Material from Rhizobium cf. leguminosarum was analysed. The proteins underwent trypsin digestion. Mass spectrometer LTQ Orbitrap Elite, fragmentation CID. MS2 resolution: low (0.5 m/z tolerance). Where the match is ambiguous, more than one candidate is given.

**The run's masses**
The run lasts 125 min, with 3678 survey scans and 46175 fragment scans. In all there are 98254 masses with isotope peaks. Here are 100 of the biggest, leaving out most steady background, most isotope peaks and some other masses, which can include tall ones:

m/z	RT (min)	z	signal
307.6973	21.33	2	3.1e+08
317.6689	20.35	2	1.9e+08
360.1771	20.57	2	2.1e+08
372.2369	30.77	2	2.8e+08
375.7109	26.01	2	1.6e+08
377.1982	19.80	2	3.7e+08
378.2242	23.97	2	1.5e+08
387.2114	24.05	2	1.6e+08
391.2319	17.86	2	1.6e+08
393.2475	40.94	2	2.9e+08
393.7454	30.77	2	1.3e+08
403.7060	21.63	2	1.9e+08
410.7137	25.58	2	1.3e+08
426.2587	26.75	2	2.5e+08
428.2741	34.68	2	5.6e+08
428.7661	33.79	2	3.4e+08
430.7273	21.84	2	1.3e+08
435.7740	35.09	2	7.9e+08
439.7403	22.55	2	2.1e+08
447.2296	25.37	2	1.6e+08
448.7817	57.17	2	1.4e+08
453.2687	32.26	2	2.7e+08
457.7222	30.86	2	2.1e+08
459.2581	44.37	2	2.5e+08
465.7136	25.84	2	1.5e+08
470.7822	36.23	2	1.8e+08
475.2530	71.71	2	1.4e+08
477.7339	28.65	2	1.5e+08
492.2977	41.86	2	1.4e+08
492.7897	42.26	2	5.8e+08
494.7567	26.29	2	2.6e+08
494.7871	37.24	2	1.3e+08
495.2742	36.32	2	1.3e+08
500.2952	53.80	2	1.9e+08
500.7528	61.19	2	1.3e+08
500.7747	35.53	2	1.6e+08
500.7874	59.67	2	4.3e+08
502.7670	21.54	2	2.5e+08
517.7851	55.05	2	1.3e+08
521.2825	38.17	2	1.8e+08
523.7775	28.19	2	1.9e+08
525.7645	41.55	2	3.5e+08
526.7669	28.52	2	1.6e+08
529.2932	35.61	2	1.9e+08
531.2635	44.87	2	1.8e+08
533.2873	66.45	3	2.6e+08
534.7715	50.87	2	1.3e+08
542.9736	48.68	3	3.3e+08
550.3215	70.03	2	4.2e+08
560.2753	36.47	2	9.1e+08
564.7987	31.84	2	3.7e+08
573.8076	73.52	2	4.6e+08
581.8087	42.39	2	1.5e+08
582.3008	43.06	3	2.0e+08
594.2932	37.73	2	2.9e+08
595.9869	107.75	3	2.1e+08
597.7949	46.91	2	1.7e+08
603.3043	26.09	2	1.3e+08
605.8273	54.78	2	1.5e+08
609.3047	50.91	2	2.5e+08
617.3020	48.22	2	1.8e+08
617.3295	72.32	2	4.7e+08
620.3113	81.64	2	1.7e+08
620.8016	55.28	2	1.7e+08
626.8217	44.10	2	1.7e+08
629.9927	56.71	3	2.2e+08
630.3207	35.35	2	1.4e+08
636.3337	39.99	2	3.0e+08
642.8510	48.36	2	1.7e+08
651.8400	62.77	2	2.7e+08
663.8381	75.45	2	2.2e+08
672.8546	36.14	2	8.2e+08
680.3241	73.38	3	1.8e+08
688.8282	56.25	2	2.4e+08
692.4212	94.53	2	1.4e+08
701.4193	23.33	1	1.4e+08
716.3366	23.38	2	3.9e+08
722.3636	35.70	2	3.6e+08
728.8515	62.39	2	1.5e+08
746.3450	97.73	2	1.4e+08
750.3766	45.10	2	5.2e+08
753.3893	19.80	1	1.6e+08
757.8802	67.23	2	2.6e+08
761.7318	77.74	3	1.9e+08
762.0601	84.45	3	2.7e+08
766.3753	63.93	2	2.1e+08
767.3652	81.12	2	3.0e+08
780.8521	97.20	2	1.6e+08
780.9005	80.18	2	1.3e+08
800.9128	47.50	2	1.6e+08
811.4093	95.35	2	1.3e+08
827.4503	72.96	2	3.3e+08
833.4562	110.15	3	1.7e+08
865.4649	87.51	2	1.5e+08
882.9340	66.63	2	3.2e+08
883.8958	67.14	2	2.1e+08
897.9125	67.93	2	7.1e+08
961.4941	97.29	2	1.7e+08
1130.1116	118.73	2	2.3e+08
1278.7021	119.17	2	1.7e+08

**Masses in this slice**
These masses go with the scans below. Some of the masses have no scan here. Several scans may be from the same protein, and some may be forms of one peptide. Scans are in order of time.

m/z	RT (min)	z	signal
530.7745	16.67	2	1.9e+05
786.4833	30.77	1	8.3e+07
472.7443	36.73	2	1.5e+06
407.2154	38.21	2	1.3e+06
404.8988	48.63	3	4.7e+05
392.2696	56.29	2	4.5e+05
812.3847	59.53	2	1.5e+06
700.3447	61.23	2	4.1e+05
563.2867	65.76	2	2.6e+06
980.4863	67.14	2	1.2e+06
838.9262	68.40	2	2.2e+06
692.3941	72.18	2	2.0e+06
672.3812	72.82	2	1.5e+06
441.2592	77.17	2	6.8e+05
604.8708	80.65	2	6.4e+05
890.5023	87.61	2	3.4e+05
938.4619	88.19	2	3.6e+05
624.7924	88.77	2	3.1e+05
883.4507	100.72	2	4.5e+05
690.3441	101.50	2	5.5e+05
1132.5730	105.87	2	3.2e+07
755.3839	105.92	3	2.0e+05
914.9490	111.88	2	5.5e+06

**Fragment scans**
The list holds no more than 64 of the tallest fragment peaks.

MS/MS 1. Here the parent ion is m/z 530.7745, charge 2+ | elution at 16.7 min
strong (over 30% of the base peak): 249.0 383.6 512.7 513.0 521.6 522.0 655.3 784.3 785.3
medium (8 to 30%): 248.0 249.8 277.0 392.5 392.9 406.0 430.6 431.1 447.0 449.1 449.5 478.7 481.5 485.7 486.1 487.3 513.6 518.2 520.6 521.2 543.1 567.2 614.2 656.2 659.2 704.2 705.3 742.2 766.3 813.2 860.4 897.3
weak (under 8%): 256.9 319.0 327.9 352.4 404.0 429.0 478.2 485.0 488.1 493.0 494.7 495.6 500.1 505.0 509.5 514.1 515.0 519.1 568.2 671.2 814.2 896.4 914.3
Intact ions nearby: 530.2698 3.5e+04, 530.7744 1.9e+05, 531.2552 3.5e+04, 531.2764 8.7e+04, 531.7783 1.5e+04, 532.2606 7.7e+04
Fragment assignments:
y2	248.0
y3	319.0
y5	447.0
y6	518.2
y7	655.3
y8	784.3
y9	897.3
b2	277.0
b3	406.0
b4	543.1
b5	614.2
b6	671.2
b7	742.2
b8	813.2
b9	914.3
y5-H2O	429.0
y6-H2O	500.1
y8-H2O	766.3
b9-H2O	896.4
a2	249.0
precursor-H2O^2	521.6
y6 isotope	519.1
y7 isotope	656.2
y8 isotope	785.3
b8 isotope	814.2
Match: YIEHAGAATK (99%)
Source protein: CocE/NonD family hydrolase (GR204_29365, A0A6P0BJ58, Rhizobium leguminosarum)

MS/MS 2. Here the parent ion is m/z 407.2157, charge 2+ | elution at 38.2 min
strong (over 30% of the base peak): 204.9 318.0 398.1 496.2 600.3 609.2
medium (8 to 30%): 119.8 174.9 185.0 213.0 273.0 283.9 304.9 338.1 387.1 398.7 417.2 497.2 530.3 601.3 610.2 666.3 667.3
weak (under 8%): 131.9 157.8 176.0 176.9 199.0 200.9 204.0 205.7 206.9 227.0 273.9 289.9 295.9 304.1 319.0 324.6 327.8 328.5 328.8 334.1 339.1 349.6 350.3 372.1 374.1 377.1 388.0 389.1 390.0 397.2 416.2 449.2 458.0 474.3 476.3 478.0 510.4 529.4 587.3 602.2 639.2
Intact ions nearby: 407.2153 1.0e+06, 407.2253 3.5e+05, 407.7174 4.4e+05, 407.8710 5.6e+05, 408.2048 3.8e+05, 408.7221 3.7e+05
Fragment assignments:
y1	174.9
y2	338.1
y4	496.2
y5	609.2
y6	666.3
b2	204.9
b3	318.0
b6	639.2
y4-H2O	478.0
b4-H2O	387.1
a4	377.1
precursor-H2O^2	398.1
b4-H2O isotope	388.0
y4 isotope	497.2
y5 isotope	610.2
y6 isotope	667.3
Match: FGLSAYR (95%)
Source protein: 3-deoxy-D-manno-octulosonic acid transferase (A4U53_27470, A0A179BKC9, Rhizobium leguminosarum)

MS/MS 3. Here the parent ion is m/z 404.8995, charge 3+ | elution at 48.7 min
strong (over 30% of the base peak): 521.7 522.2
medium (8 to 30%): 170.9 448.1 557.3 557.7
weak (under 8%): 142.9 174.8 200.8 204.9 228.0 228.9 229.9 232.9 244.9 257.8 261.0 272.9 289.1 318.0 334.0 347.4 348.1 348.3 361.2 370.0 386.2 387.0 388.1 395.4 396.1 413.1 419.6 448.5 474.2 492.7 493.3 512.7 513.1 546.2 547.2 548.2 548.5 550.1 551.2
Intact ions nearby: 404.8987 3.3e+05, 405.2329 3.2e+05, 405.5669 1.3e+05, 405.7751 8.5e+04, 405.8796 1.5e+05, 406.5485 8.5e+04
Fragment assignments:
y6^2	370.0
y8^2	448.1
y9^2	521.7
y10^2	557.3
b2	170.9
y3-NH3	396.1
a2	142.9
Match: VAFGVVNLTHR (95%)
Source protein: CocE/NonD family hydrolase (GR204_29365, A0A6P0BJ58, Rhizobium leguminosarum)

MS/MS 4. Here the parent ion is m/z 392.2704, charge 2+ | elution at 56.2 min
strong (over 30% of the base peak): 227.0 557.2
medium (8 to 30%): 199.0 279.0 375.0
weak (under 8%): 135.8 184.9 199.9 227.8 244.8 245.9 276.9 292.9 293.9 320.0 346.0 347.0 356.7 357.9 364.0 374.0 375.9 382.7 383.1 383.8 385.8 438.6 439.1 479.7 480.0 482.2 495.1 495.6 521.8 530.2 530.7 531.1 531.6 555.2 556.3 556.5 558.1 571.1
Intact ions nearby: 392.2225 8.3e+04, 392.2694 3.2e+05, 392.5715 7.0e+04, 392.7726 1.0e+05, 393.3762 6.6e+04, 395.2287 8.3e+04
Fragment assignments: no ion series assigned
Match: no confident match

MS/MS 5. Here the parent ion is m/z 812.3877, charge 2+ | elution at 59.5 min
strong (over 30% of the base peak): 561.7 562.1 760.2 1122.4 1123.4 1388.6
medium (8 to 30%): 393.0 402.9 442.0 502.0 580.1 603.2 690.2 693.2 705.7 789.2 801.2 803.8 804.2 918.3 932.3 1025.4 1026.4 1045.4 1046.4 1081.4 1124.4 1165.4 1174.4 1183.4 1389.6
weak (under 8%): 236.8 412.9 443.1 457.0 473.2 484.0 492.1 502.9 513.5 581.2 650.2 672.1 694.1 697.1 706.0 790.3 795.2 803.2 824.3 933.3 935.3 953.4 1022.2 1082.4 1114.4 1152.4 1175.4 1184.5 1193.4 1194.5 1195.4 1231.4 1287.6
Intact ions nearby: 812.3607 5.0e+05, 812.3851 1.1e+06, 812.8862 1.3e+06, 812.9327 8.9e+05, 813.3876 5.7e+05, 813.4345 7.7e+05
Fragment assignments:
y3	393.0
y4	492.1
y6	650.2
y9	1025.4
y10	1122.4
y10^2	562.1
y11	1193.4
y13^2	705.7
b5	502.0
b12	1231.4
b4-H2O	412.9
b5-H2O	484.0
b11-H2O	1114.4
a4	402.9
precursor-H2O^2	803.2
precursor-NH3^2	804.2
b5 isotope	502.9
Match: VDTDAPPYDSAVFAR (99%)
Source protein: 3-deoxy-D-manno-octulosonic acid transferase (A4U53_27470, A0A179BKC9, Rhizobium leguminosarum)

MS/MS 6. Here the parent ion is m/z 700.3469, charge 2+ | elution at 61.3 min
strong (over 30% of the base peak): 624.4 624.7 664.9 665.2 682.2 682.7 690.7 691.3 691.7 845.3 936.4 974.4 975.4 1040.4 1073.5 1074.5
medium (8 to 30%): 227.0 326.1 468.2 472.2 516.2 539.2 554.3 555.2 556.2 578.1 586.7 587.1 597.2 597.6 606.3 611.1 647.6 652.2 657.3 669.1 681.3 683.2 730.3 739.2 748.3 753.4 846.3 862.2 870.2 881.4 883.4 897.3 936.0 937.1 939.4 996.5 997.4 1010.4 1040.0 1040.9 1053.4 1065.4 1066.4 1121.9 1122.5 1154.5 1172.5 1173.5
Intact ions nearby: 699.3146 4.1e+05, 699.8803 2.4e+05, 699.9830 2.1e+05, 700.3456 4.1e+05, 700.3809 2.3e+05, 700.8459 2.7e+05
Fragment assignments:
y4	468.2
y5	539.2
y6	652.2
y7	753.4
y8	939.4
y9	996.5
y10	1053.4
y11	1154.5
b8	748.3
b8-H2O	730.3
precursor-H2O^2	691.3
Match: STGTGGWTIASFSK (98%)
Source protein: ABC transporter substrate-binding protein (A4U53_07135, A0A179BBZ2, Rhizobium leguminosarum)

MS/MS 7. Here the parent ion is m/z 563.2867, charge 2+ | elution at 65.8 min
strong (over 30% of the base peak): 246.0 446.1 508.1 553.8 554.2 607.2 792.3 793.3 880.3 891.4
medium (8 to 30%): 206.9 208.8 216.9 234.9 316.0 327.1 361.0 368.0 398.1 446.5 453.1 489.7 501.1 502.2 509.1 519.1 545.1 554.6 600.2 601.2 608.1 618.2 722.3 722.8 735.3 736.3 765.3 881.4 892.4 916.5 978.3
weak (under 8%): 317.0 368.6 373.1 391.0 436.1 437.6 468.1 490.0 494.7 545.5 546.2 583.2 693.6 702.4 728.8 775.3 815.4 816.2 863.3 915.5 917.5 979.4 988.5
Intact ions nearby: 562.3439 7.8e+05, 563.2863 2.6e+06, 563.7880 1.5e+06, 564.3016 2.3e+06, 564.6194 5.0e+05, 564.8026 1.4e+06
Fragment assignments:
y2	246.0
y3	361.0
y4	508.1
y5	607.2
y6	735.3
y6^2	368.0
y7	792.3
y8	891.4
y8^2	446.1
y9	978.3
y9^2	489.7
b2	234.9
b4	391.0
b5	519.1
b6	618.2
b7	765.3
b8	880.3
y7-NH3	775.3
b2-H2O	216.9
b3-H2O	316.0
b4-H2O	373.1
b5-H2O	501.1
b6-H2O	600.2
b6-NH3	601.2
b8-NH3	863.3
precursor-H2O^2	553.8
y4 isotope	509.1
y5 isotope	608.1
y6 isotope	736.3
y7 isotope	793.3
b8 isotope	881.4
y8 isotope	892.4
y9 isotope	979.4
Match: FSVGQVFDAR (99%)
Source protein: 30S ribosomal protein S1 (GGE66_006324, A0A7X0DYF1, Rhizobium leguminosarum)

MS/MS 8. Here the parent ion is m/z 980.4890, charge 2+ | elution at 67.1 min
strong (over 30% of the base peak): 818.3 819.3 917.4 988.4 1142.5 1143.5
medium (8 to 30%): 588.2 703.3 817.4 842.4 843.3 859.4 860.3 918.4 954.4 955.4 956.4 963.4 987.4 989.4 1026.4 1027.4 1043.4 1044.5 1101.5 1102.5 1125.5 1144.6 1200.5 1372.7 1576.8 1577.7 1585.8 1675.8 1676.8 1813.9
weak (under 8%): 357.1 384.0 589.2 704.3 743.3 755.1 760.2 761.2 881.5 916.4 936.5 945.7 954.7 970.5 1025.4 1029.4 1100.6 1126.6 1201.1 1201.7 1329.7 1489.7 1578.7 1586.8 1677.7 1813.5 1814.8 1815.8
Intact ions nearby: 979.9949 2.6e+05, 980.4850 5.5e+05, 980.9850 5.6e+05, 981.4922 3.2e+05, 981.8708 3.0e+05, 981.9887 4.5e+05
Fragment assignments:
y6	588.2
y7	703.3
y8	818.3
y9	917.4
y10	988.4
y11	1101.5
y12	1200.5
y13	1329.7
y14	1489.7
y15	1576.8
y16	1675.8
b7	760.2
b8	859.4
b10	1043.4
b11	1142.5
b13	1372.7
b16	1585.8
b18	1813.9
y3-H2O	357.1
y10-H2O	970.5
b7-NH3	743.3
b8-NH3	842.4
b9-H2O	954.4
b9-NH3	955.4
b10-H2O	1025.4
b10-NH3	1026.4
b11-NH3	1125.5
y8 isotope	819.3
y9 isotope	918.4
b9-NH3 isotope	956.4
y10 isotope	989.4
b10-NH3 isotope	1027.4
y11 isotope	1102.5
b11-NH3 isotope	1126.6
y15 isotope	1577.7
b16 isotope	1586.8
y16 isotope	1676.8
b18 isotope	1814.8
Match: NAVVSC(+57.02)EVIAVN(+0.98)DGGVEVK (80%); or something else (20%)
Source protein: 30S ribosomal protein S1 (GGE66_006324, A0A7X0DYF1, Rhizobium leguminosarum), if the peptide is right

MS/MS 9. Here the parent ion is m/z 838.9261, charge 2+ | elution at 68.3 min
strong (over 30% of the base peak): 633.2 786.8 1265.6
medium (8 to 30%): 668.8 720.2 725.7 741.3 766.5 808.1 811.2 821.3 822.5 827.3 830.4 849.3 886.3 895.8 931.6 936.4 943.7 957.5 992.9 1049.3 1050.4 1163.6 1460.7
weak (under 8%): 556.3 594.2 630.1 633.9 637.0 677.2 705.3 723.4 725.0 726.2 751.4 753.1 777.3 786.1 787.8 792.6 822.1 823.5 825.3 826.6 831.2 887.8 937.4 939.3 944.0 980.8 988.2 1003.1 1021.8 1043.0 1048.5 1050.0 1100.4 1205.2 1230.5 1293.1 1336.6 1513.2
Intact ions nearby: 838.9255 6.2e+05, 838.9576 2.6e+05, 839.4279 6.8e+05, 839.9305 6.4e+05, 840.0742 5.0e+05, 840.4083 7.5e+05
Fragment assignments: no ion series assigned
Match: no peptide assigned

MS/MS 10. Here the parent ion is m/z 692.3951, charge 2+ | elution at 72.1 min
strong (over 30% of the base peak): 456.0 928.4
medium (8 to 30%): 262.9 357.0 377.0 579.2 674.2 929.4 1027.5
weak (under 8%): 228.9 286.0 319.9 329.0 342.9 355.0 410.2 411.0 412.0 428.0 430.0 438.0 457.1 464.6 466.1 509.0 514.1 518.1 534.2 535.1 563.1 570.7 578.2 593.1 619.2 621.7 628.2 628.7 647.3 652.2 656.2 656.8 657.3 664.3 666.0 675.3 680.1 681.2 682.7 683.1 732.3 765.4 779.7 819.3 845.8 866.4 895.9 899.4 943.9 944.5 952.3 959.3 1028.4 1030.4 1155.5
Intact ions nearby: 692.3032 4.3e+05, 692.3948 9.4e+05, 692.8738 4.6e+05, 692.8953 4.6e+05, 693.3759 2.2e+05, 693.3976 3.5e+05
Fragment assignments:
y5	518.1
y6	619.2
y7	732.3
y9	928.4
y9^2	464.6
y10	1027.5
y10^2	514.1
y12	1155.5
y12^2	578.2
b2	228.9
b3	286.0
b4	357.0
b5	456.0
b7	652.2
b8	765.4
b9	866.4
b5-H2O	438.0
a4	329.0
a5	428.0
b5 isotope	457.1
y9 isotope	929.4
y10 isotope	1028.4
Match: DLGAVPVITSGNLK (65%); or DLGAVPVLTSGNLK (30%)
Source protein: 3-deoxy-D-manno-octulosonic acid transferase (A4U53_27470, A0A179BKC9, Rhizobium leguminosarum)

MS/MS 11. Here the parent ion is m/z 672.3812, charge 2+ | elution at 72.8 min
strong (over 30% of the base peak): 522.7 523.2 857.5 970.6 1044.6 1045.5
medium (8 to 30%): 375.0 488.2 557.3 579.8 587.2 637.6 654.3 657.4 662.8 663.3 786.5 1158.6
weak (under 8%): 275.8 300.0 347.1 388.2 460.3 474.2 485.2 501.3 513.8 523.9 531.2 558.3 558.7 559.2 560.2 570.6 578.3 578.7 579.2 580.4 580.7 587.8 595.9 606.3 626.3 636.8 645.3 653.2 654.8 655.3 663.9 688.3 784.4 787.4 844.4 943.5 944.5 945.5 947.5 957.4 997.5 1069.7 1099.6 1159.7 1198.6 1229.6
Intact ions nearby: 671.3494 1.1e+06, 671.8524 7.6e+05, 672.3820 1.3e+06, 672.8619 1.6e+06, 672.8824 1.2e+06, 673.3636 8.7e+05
Fragment assignments:
y3	347.1
y4	460.3
y5	557.3
y7	784.4
y8	947.5
y9	1044.6
y9^2	522.7
y10^2	587.2
b3	300.0
b9	997.5
y6-NH3	654.3
a6	645.3
precursor-H2O^2	663.3
y9 isotope	1045.5
Match: GLEPYINPLTVK (85%); or something else (15%)
Source protein: 3-deoxy-D-manno-octulosonic acid transferase (A4U53_27470, A0A179BKC9, Rhizobium leguminosarum)

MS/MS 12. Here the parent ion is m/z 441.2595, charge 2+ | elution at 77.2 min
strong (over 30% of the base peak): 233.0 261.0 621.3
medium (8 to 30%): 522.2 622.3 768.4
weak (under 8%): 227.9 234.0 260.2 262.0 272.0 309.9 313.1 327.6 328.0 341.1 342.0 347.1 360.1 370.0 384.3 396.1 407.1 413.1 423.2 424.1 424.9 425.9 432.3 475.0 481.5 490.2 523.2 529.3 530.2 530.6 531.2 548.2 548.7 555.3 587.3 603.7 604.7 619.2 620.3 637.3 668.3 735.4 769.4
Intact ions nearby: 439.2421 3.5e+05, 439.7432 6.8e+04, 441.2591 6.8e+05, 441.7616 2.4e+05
Fragment assignments:
y4	522.2
y5	621.3
y6	768.4
b2	261.0
b3	360.1
b5	622.3
a2	233.0
y4 isotope	523.2
y6 isotope	769.4
Match: LFVDFIK (99%)
Source protein: ABC transporter substrate-binding protein (A4U53_07135, A0A179BBZ2, Rhizobium leguminosarum)

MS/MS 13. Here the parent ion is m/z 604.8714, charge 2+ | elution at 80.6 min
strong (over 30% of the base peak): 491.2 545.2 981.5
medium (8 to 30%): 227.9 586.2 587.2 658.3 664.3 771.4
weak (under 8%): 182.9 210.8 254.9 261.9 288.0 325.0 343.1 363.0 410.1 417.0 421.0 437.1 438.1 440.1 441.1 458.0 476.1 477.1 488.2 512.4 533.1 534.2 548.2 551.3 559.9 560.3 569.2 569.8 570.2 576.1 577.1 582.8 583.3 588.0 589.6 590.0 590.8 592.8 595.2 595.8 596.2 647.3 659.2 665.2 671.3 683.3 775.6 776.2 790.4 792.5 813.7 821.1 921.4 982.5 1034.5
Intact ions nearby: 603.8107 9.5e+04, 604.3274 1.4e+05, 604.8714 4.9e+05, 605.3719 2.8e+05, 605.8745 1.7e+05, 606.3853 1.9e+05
Fragment assignments:
y2	288.0
y3	417.0
y4	488.2
y5	545.2
y6	658.3
y7	771.4
y9	981.5
y9^2	491.2
b2	227.9
b3	325.0
b4	438.1
b5	551.3
b6	664.3
b9	921.4
b10	1034.5
b5-NH3	534.2
b6-NH3	647.3
a4	410.1
precursor-H2O^2	595.8
y6 isotope	659.2
b6 isotope	665.2
y9 isotope	982.5
Match: LNPILLGAELR (99%)
Source protein: LacI family transcriptional regulator (GGI64_005026, A0A7Z0J0P0, Rhizobium leguminosarum)

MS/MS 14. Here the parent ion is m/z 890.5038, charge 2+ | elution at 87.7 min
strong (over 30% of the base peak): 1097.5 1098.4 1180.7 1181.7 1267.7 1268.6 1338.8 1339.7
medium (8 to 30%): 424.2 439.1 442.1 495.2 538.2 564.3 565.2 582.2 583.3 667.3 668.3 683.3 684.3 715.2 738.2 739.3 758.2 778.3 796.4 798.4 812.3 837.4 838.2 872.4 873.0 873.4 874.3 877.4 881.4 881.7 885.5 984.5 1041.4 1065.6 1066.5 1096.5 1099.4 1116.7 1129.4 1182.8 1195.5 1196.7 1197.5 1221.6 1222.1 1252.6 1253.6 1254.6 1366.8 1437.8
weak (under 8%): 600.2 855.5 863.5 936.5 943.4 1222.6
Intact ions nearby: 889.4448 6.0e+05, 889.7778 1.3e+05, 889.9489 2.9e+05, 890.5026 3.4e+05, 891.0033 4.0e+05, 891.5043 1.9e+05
Fragment assignments:
y3	439.1
y7	885.5
y8	984.5
y10	1180.7
y11	1267.7
y12	1338.8
y13	1437.8
b7	600.2
b9	796.4
b12	1065.6
precursor-H2O^2	881.7
y10 isotope	1181.7
y11 isotope	1268.6
y12 isotope	1339.7
Match: LAGTVASPVVGLYITYR (99%)
Source protein: 3-deoxy-D-manno-octulosonic acid transferase (A4U53_27470, A0A179BKC9, Rhizobium leguminosarum)

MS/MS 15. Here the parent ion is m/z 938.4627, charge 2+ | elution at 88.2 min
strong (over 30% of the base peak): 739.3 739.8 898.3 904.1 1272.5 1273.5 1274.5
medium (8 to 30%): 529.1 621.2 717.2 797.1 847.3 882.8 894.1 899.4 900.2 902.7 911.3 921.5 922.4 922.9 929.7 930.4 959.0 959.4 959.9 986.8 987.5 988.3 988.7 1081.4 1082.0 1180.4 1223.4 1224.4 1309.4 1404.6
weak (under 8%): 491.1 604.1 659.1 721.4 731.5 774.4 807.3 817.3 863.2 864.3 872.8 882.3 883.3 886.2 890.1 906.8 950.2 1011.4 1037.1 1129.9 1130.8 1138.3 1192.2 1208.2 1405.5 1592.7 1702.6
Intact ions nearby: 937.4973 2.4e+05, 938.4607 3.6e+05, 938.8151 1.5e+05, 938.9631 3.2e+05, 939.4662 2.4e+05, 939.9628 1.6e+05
Fragment assignments:
y9	987.5
y12	1272.5
b5	604.1
a7	774.4
precursor-H2O^2	929.7
Match: MIDLMPTSEEEAAAIVR (30%); or something else (70%)
Source protein: 2-hydroxy-acid oxidase (CUJ84_Chr000521, A0A2K9YY70, Rhizobium leguminosarum), if the peptide is right

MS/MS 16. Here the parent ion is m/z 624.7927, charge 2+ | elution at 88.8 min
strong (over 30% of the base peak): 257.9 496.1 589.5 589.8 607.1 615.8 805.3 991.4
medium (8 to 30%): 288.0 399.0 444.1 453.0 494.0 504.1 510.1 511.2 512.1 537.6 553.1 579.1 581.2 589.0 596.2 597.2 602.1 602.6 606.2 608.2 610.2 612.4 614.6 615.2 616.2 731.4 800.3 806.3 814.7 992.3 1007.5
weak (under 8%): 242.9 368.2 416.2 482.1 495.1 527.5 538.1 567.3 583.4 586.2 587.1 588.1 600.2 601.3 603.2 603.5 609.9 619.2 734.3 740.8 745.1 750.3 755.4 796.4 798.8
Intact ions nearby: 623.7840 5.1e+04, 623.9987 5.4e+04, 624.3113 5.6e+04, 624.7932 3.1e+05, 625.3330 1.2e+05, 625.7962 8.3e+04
Fragment assignments:
y2	288.0
y4	504.1
y5	619.2
y6	805.3
y7	991.4
y7^2	496.1
y8^2	589.5
b2	257.9
b3	444.1
b5	745.1
y5-H2O	601.3
a3	416.2
precursor-H2O^2	615.8
y6 isotope	806.3
y7 isotope	992.3
Match: AWWWDTDLR (99%)
Source protein: ABC transporter substrate-binding protein (A4U53_07135, A0A179BBZ2, Rhizobium leguminosarum)

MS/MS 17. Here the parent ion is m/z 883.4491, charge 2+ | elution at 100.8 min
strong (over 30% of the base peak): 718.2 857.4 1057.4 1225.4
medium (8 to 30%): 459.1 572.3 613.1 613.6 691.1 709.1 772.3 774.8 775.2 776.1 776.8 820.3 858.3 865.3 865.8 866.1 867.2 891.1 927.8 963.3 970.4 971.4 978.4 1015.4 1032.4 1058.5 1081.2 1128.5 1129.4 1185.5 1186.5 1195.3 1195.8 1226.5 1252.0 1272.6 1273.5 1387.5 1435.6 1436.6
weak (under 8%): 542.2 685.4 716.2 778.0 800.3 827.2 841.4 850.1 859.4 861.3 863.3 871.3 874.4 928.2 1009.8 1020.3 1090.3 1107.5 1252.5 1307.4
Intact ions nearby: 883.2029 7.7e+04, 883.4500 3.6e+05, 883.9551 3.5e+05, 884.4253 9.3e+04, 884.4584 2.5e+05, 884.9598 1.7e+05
Fragment assignments:
y5	459.1
y6	572.3
y7	685.4
y8	800.3
y9	857.4
y10	970.4
y11	1057.4
y12	1128.5
y13	1185.5
y14	1272.6
y15	1387.5
b8	709.1
b14	1307.4
b16	1435.6
b8-H2O	691.1
precursor-H2O^2	874.4
y9 isotope	858.3
y10 isotope	971.4
y11 isotope	1058.5
y12 isotope	1129.4
y13 isotope	1186.5
y14 isotope	1273.5
b16 isotope	1436.6
Match: FGSSDSGASLGDILGAALK (99%)
Source protein: 30S ribosomal protein S1 (GGE66_006324, A0A7X0DYF1, Rhizobium leguminosarum)

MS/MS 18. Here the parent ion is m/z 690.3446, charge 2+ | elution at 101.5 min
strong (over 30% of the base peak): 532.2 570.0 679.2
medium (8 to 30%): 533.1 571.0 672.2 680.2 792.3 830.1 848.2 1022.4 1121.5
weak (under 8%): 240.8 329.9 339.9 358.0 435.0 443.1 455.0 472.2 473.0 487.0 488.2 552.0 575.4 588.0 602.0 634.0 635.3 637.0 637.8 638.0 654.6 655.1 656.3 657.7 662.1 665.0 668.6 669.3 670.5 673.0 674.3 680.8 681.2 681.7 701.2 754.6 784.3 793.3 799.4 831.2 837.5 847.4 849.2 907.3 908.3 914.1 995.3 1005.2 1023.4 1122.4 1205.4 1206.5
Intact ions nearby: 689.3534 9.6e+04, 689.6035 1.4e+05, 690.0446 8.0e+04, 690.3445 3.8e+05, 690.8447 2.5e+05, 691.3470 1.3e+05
Fragment assignments:
y3	435.0
y4	532.2
y5	679.2
y6	792.3
y7	907.3
y8	1022.4
y9	1121.5
b3	358.0
b4	473.0
b5	588.0
b6	701.2
b7	848.2
b10	1205.4
y5-NH3	662.1
b4-H2O	455.0
b5-H2O	570.0
b7-H2O	830.1
a3	329.9
y4 isotope	533.1
b5-H2O isotope	571.0
y5 isotope	680.2
y6 isotope	793.3
b7-H2O isotope	831.2
b7 isotope	849.2
y8 isotope	1023.4
y9 isotope	1122.4
b10 isotope	1206.5
Match: EEVDDLFPFIR (99%)
Source protein: ABC transporter substrate-binding protein (A4U53_07135, A0A179BBZ2, Rhizobium leguminosarum)

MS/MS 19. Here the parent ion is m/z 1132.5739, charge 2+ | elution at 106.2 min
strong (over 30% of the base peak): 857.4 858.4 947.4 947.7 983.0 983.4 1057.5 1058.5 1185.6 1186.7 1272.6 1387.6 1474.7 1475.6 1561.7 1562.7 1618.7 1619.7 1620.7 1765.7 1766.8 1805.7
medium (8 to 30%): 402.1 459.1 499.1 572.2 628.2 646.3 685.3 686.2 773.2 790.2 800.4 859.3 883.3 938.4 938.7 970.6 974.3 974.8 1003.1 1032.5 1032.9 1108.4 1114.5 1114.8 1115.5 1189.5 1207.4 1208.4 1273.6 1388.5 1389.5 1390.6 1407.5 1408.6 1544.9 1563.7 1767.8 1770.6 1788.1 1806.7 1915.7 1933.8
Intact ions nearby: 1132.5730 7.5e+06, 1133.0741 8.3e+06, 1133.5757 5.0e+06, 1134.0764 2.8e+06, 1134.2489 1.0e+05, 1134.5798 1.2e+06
Compared with scan 17, this peptide measures about 498.25 Da heavier. Recurring here: that scan's y6, y8, y9, y10, y11, y13, y14 and y15. Moved by the same mass: that scan's b8 to 1207.4 (b13 here), b14 to 1805.7 (b19 here), b16 to 1933.8 (b21 here).
Fragment assignments:
y4	402.1
y5	459.1
y6	572.2
y8	800.4
y9	857.4
y10	970.6
y11	1057.5
y13	1185.6
y14	1272.6
y15	1387.6
y16	1474.7
y17	1561.7
y18	1618.7
y19	1765.7
y19^2	883.3
y20^2	947.4
y21^2	983.0
y22^2	1032.5
b5	499.1
b6	646.3
b8	790.2
b13	1207.4
b15	1407.5
b19	1805.7
b21	1933.8
y20-H2O^2	938.4
b6-H2O	628.2
b8-NH3	773.2
b10-H2O	974.3
b15-NH3	1390.6
b21-H2O	1915.7
a12	1108.4
b7-H2O or y7	685.3
y9 isotope	858.4
y11 isotope	1058.5
y13 isotope	1186.7
b13 isotope	1208.4
y14 isotope	1273.6
y15 isotope	1388.5
y17 isotope	1562.7
y18 isotope	1619.7
y19 isotope	1766.8
b19 isotope	1806.7
Match: EAVAQFGSSDSGASLGDILGAALK (99%)
Source protein: 30S ribosomal protein S1 (GGE66_006324, A0A7X0DYF1, Rhizobium leguminosarum)

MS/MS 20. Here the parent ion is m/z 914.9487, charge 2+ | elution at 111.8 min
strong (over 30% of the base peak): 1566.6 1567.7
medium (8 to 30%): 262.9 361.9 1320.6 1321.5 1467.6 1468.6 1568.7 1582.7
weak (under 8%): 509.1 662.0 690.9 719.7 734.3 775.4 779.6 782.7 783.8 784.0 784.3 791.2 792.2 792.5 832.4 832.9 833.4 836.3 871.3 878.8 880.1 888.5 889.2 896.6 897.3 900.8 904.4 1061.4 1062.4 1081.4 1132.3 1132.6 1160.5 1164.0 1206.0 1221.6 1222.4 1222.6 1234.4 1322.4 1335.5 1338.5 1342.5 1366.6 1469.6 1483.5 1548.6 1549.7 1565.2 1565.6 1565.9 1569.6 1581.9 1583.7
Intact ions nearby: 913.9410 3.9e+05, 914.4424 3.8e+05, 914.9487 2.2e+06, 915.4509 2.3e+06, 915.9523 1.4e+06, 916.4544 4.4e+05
Fragment assignments: no ion series assigned
Match: unassigned

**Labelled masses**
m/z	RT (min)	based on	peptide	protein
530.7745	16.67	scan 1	YIEHAGAATK	CocE/NonD family hydrolase (A0A6P0BJ58)
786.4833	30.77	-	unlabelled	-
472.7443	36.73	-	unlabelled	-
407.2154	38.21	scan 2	FGLSAYR	3-deoxy-D-manno-octulosonic acid transferase (A0A179BKC9)
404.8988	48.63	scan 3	VAFGVVNLTHR	CocE/NonD family hydrolase (A0A6P0BJ58)
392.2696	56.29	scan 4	unlabelled	-
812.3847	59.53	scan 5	VDTDAPPYDSAVFAR	3-deoxy-D-manno-octulosonic acid transferase (A0A179BKC9)
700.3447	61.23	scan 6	STGTGGWTIASFSK	ABC transporter substrate-binding protein (A0A179BBZ2)
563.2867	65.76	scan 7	FSVGQVFDAR	30S ribosomal protein S1 (A0A7X0DYF1)
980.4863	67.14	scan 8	NAVVSC(+57.02)EVIAVN(+0.98)DGGVEVK (uncertain)	30S ribosomal protein S1 (A0A7X0DYF1), if the peptide is right
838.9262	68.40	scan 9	unlabelled	-
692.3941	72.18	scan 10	DLGAVPVITSGNLK (I or L uncertain)	3-deoxy-D-manno-octulosonic acid transferase (A0A179BKC9)
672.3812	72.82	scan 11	GLEPYINPLTVK	3-deoxy-D-manno-octulosonic acid transferase (A0A179BKC9)
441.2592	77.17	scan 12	LFVDFIK	ABC transporter substrate-binding protein (A0A179BBZ2)
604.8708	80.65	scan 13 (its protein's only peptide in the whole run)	LNPILLGAELR	LacI family transcriptional regulator (A0A7Z0J0P0) (rests on one peptide)
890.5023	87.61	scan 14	LAGTVASPVVGLYITYR	3-deoxy-D-manno-octulosonic acid transferase (A0A179BKC9)
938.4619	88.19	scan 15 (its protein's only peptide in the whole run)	MIDLMPTSEEEAAAIVR (only a guess)	2-hydroxy-acid oxidase (A0A2K9YY70), if the peptide is right (rests on one peptide)
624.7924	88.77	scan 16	AWWWDTDLR	ABC transporter substrate-binding protein (A0A179BBZ2)
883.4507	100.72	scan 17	FGSSDSGASLGDILGAALK	30S ribosomal protein S1 (A0A7X0DYF1)
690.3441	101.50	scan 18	EEVDDLFPFIR	ABC transporter substrate-binding protein (A0A179BBZ2)
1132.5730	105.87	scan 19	EAVAQFGSSDSGASLGDILGAALK	30S ribosomal protein S1 (A0A7X0DYF1)
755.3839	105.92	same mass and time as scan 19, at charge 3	EAVAQFGSSDSGASLGDILGAALK	30S ribosomal protein S1 (A0A7X0DYF1)
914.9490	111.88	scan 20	unlabelled	-

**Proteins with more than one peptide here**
- Scans 1 and 3: 2 peptides of CocE/NonD family hydrolase (GR204_29365, A0A6P0BJ58, Rhizobium leguminosarum). These scans cover residues 447-457 and 546-555 of its 667 residues.
- Scans 2, 5, 10, 11 and 14: 5 peptides of 3-deoxy-D-manno-octulosonic acid transferase (A4U53_27470, A0A179BKC9, Rhizobium leguminosarum). These scans cover residues 8-31, 199-227 and 417-428 of its 439 residues.
- Scans 6, 12, 16 and 18: 4 peptides of ABC transporter substrate-binding protein (A4U53_07135, A0A179BBZ2, Rhizobium leguminosarum). These scans cover residues 64-70, 132-142, 154-162 and 316-329 of its 432 residues.
- Scans 7, 17 and 19: 3 peptides of 30S ribosomal protein S1 (GGE66_006324, A0A7X0DYF1, Rhizobium leguminosarum). These scans cover residues 505-514 and 539-562 of its 567 residues. Scan 8 may belong here too.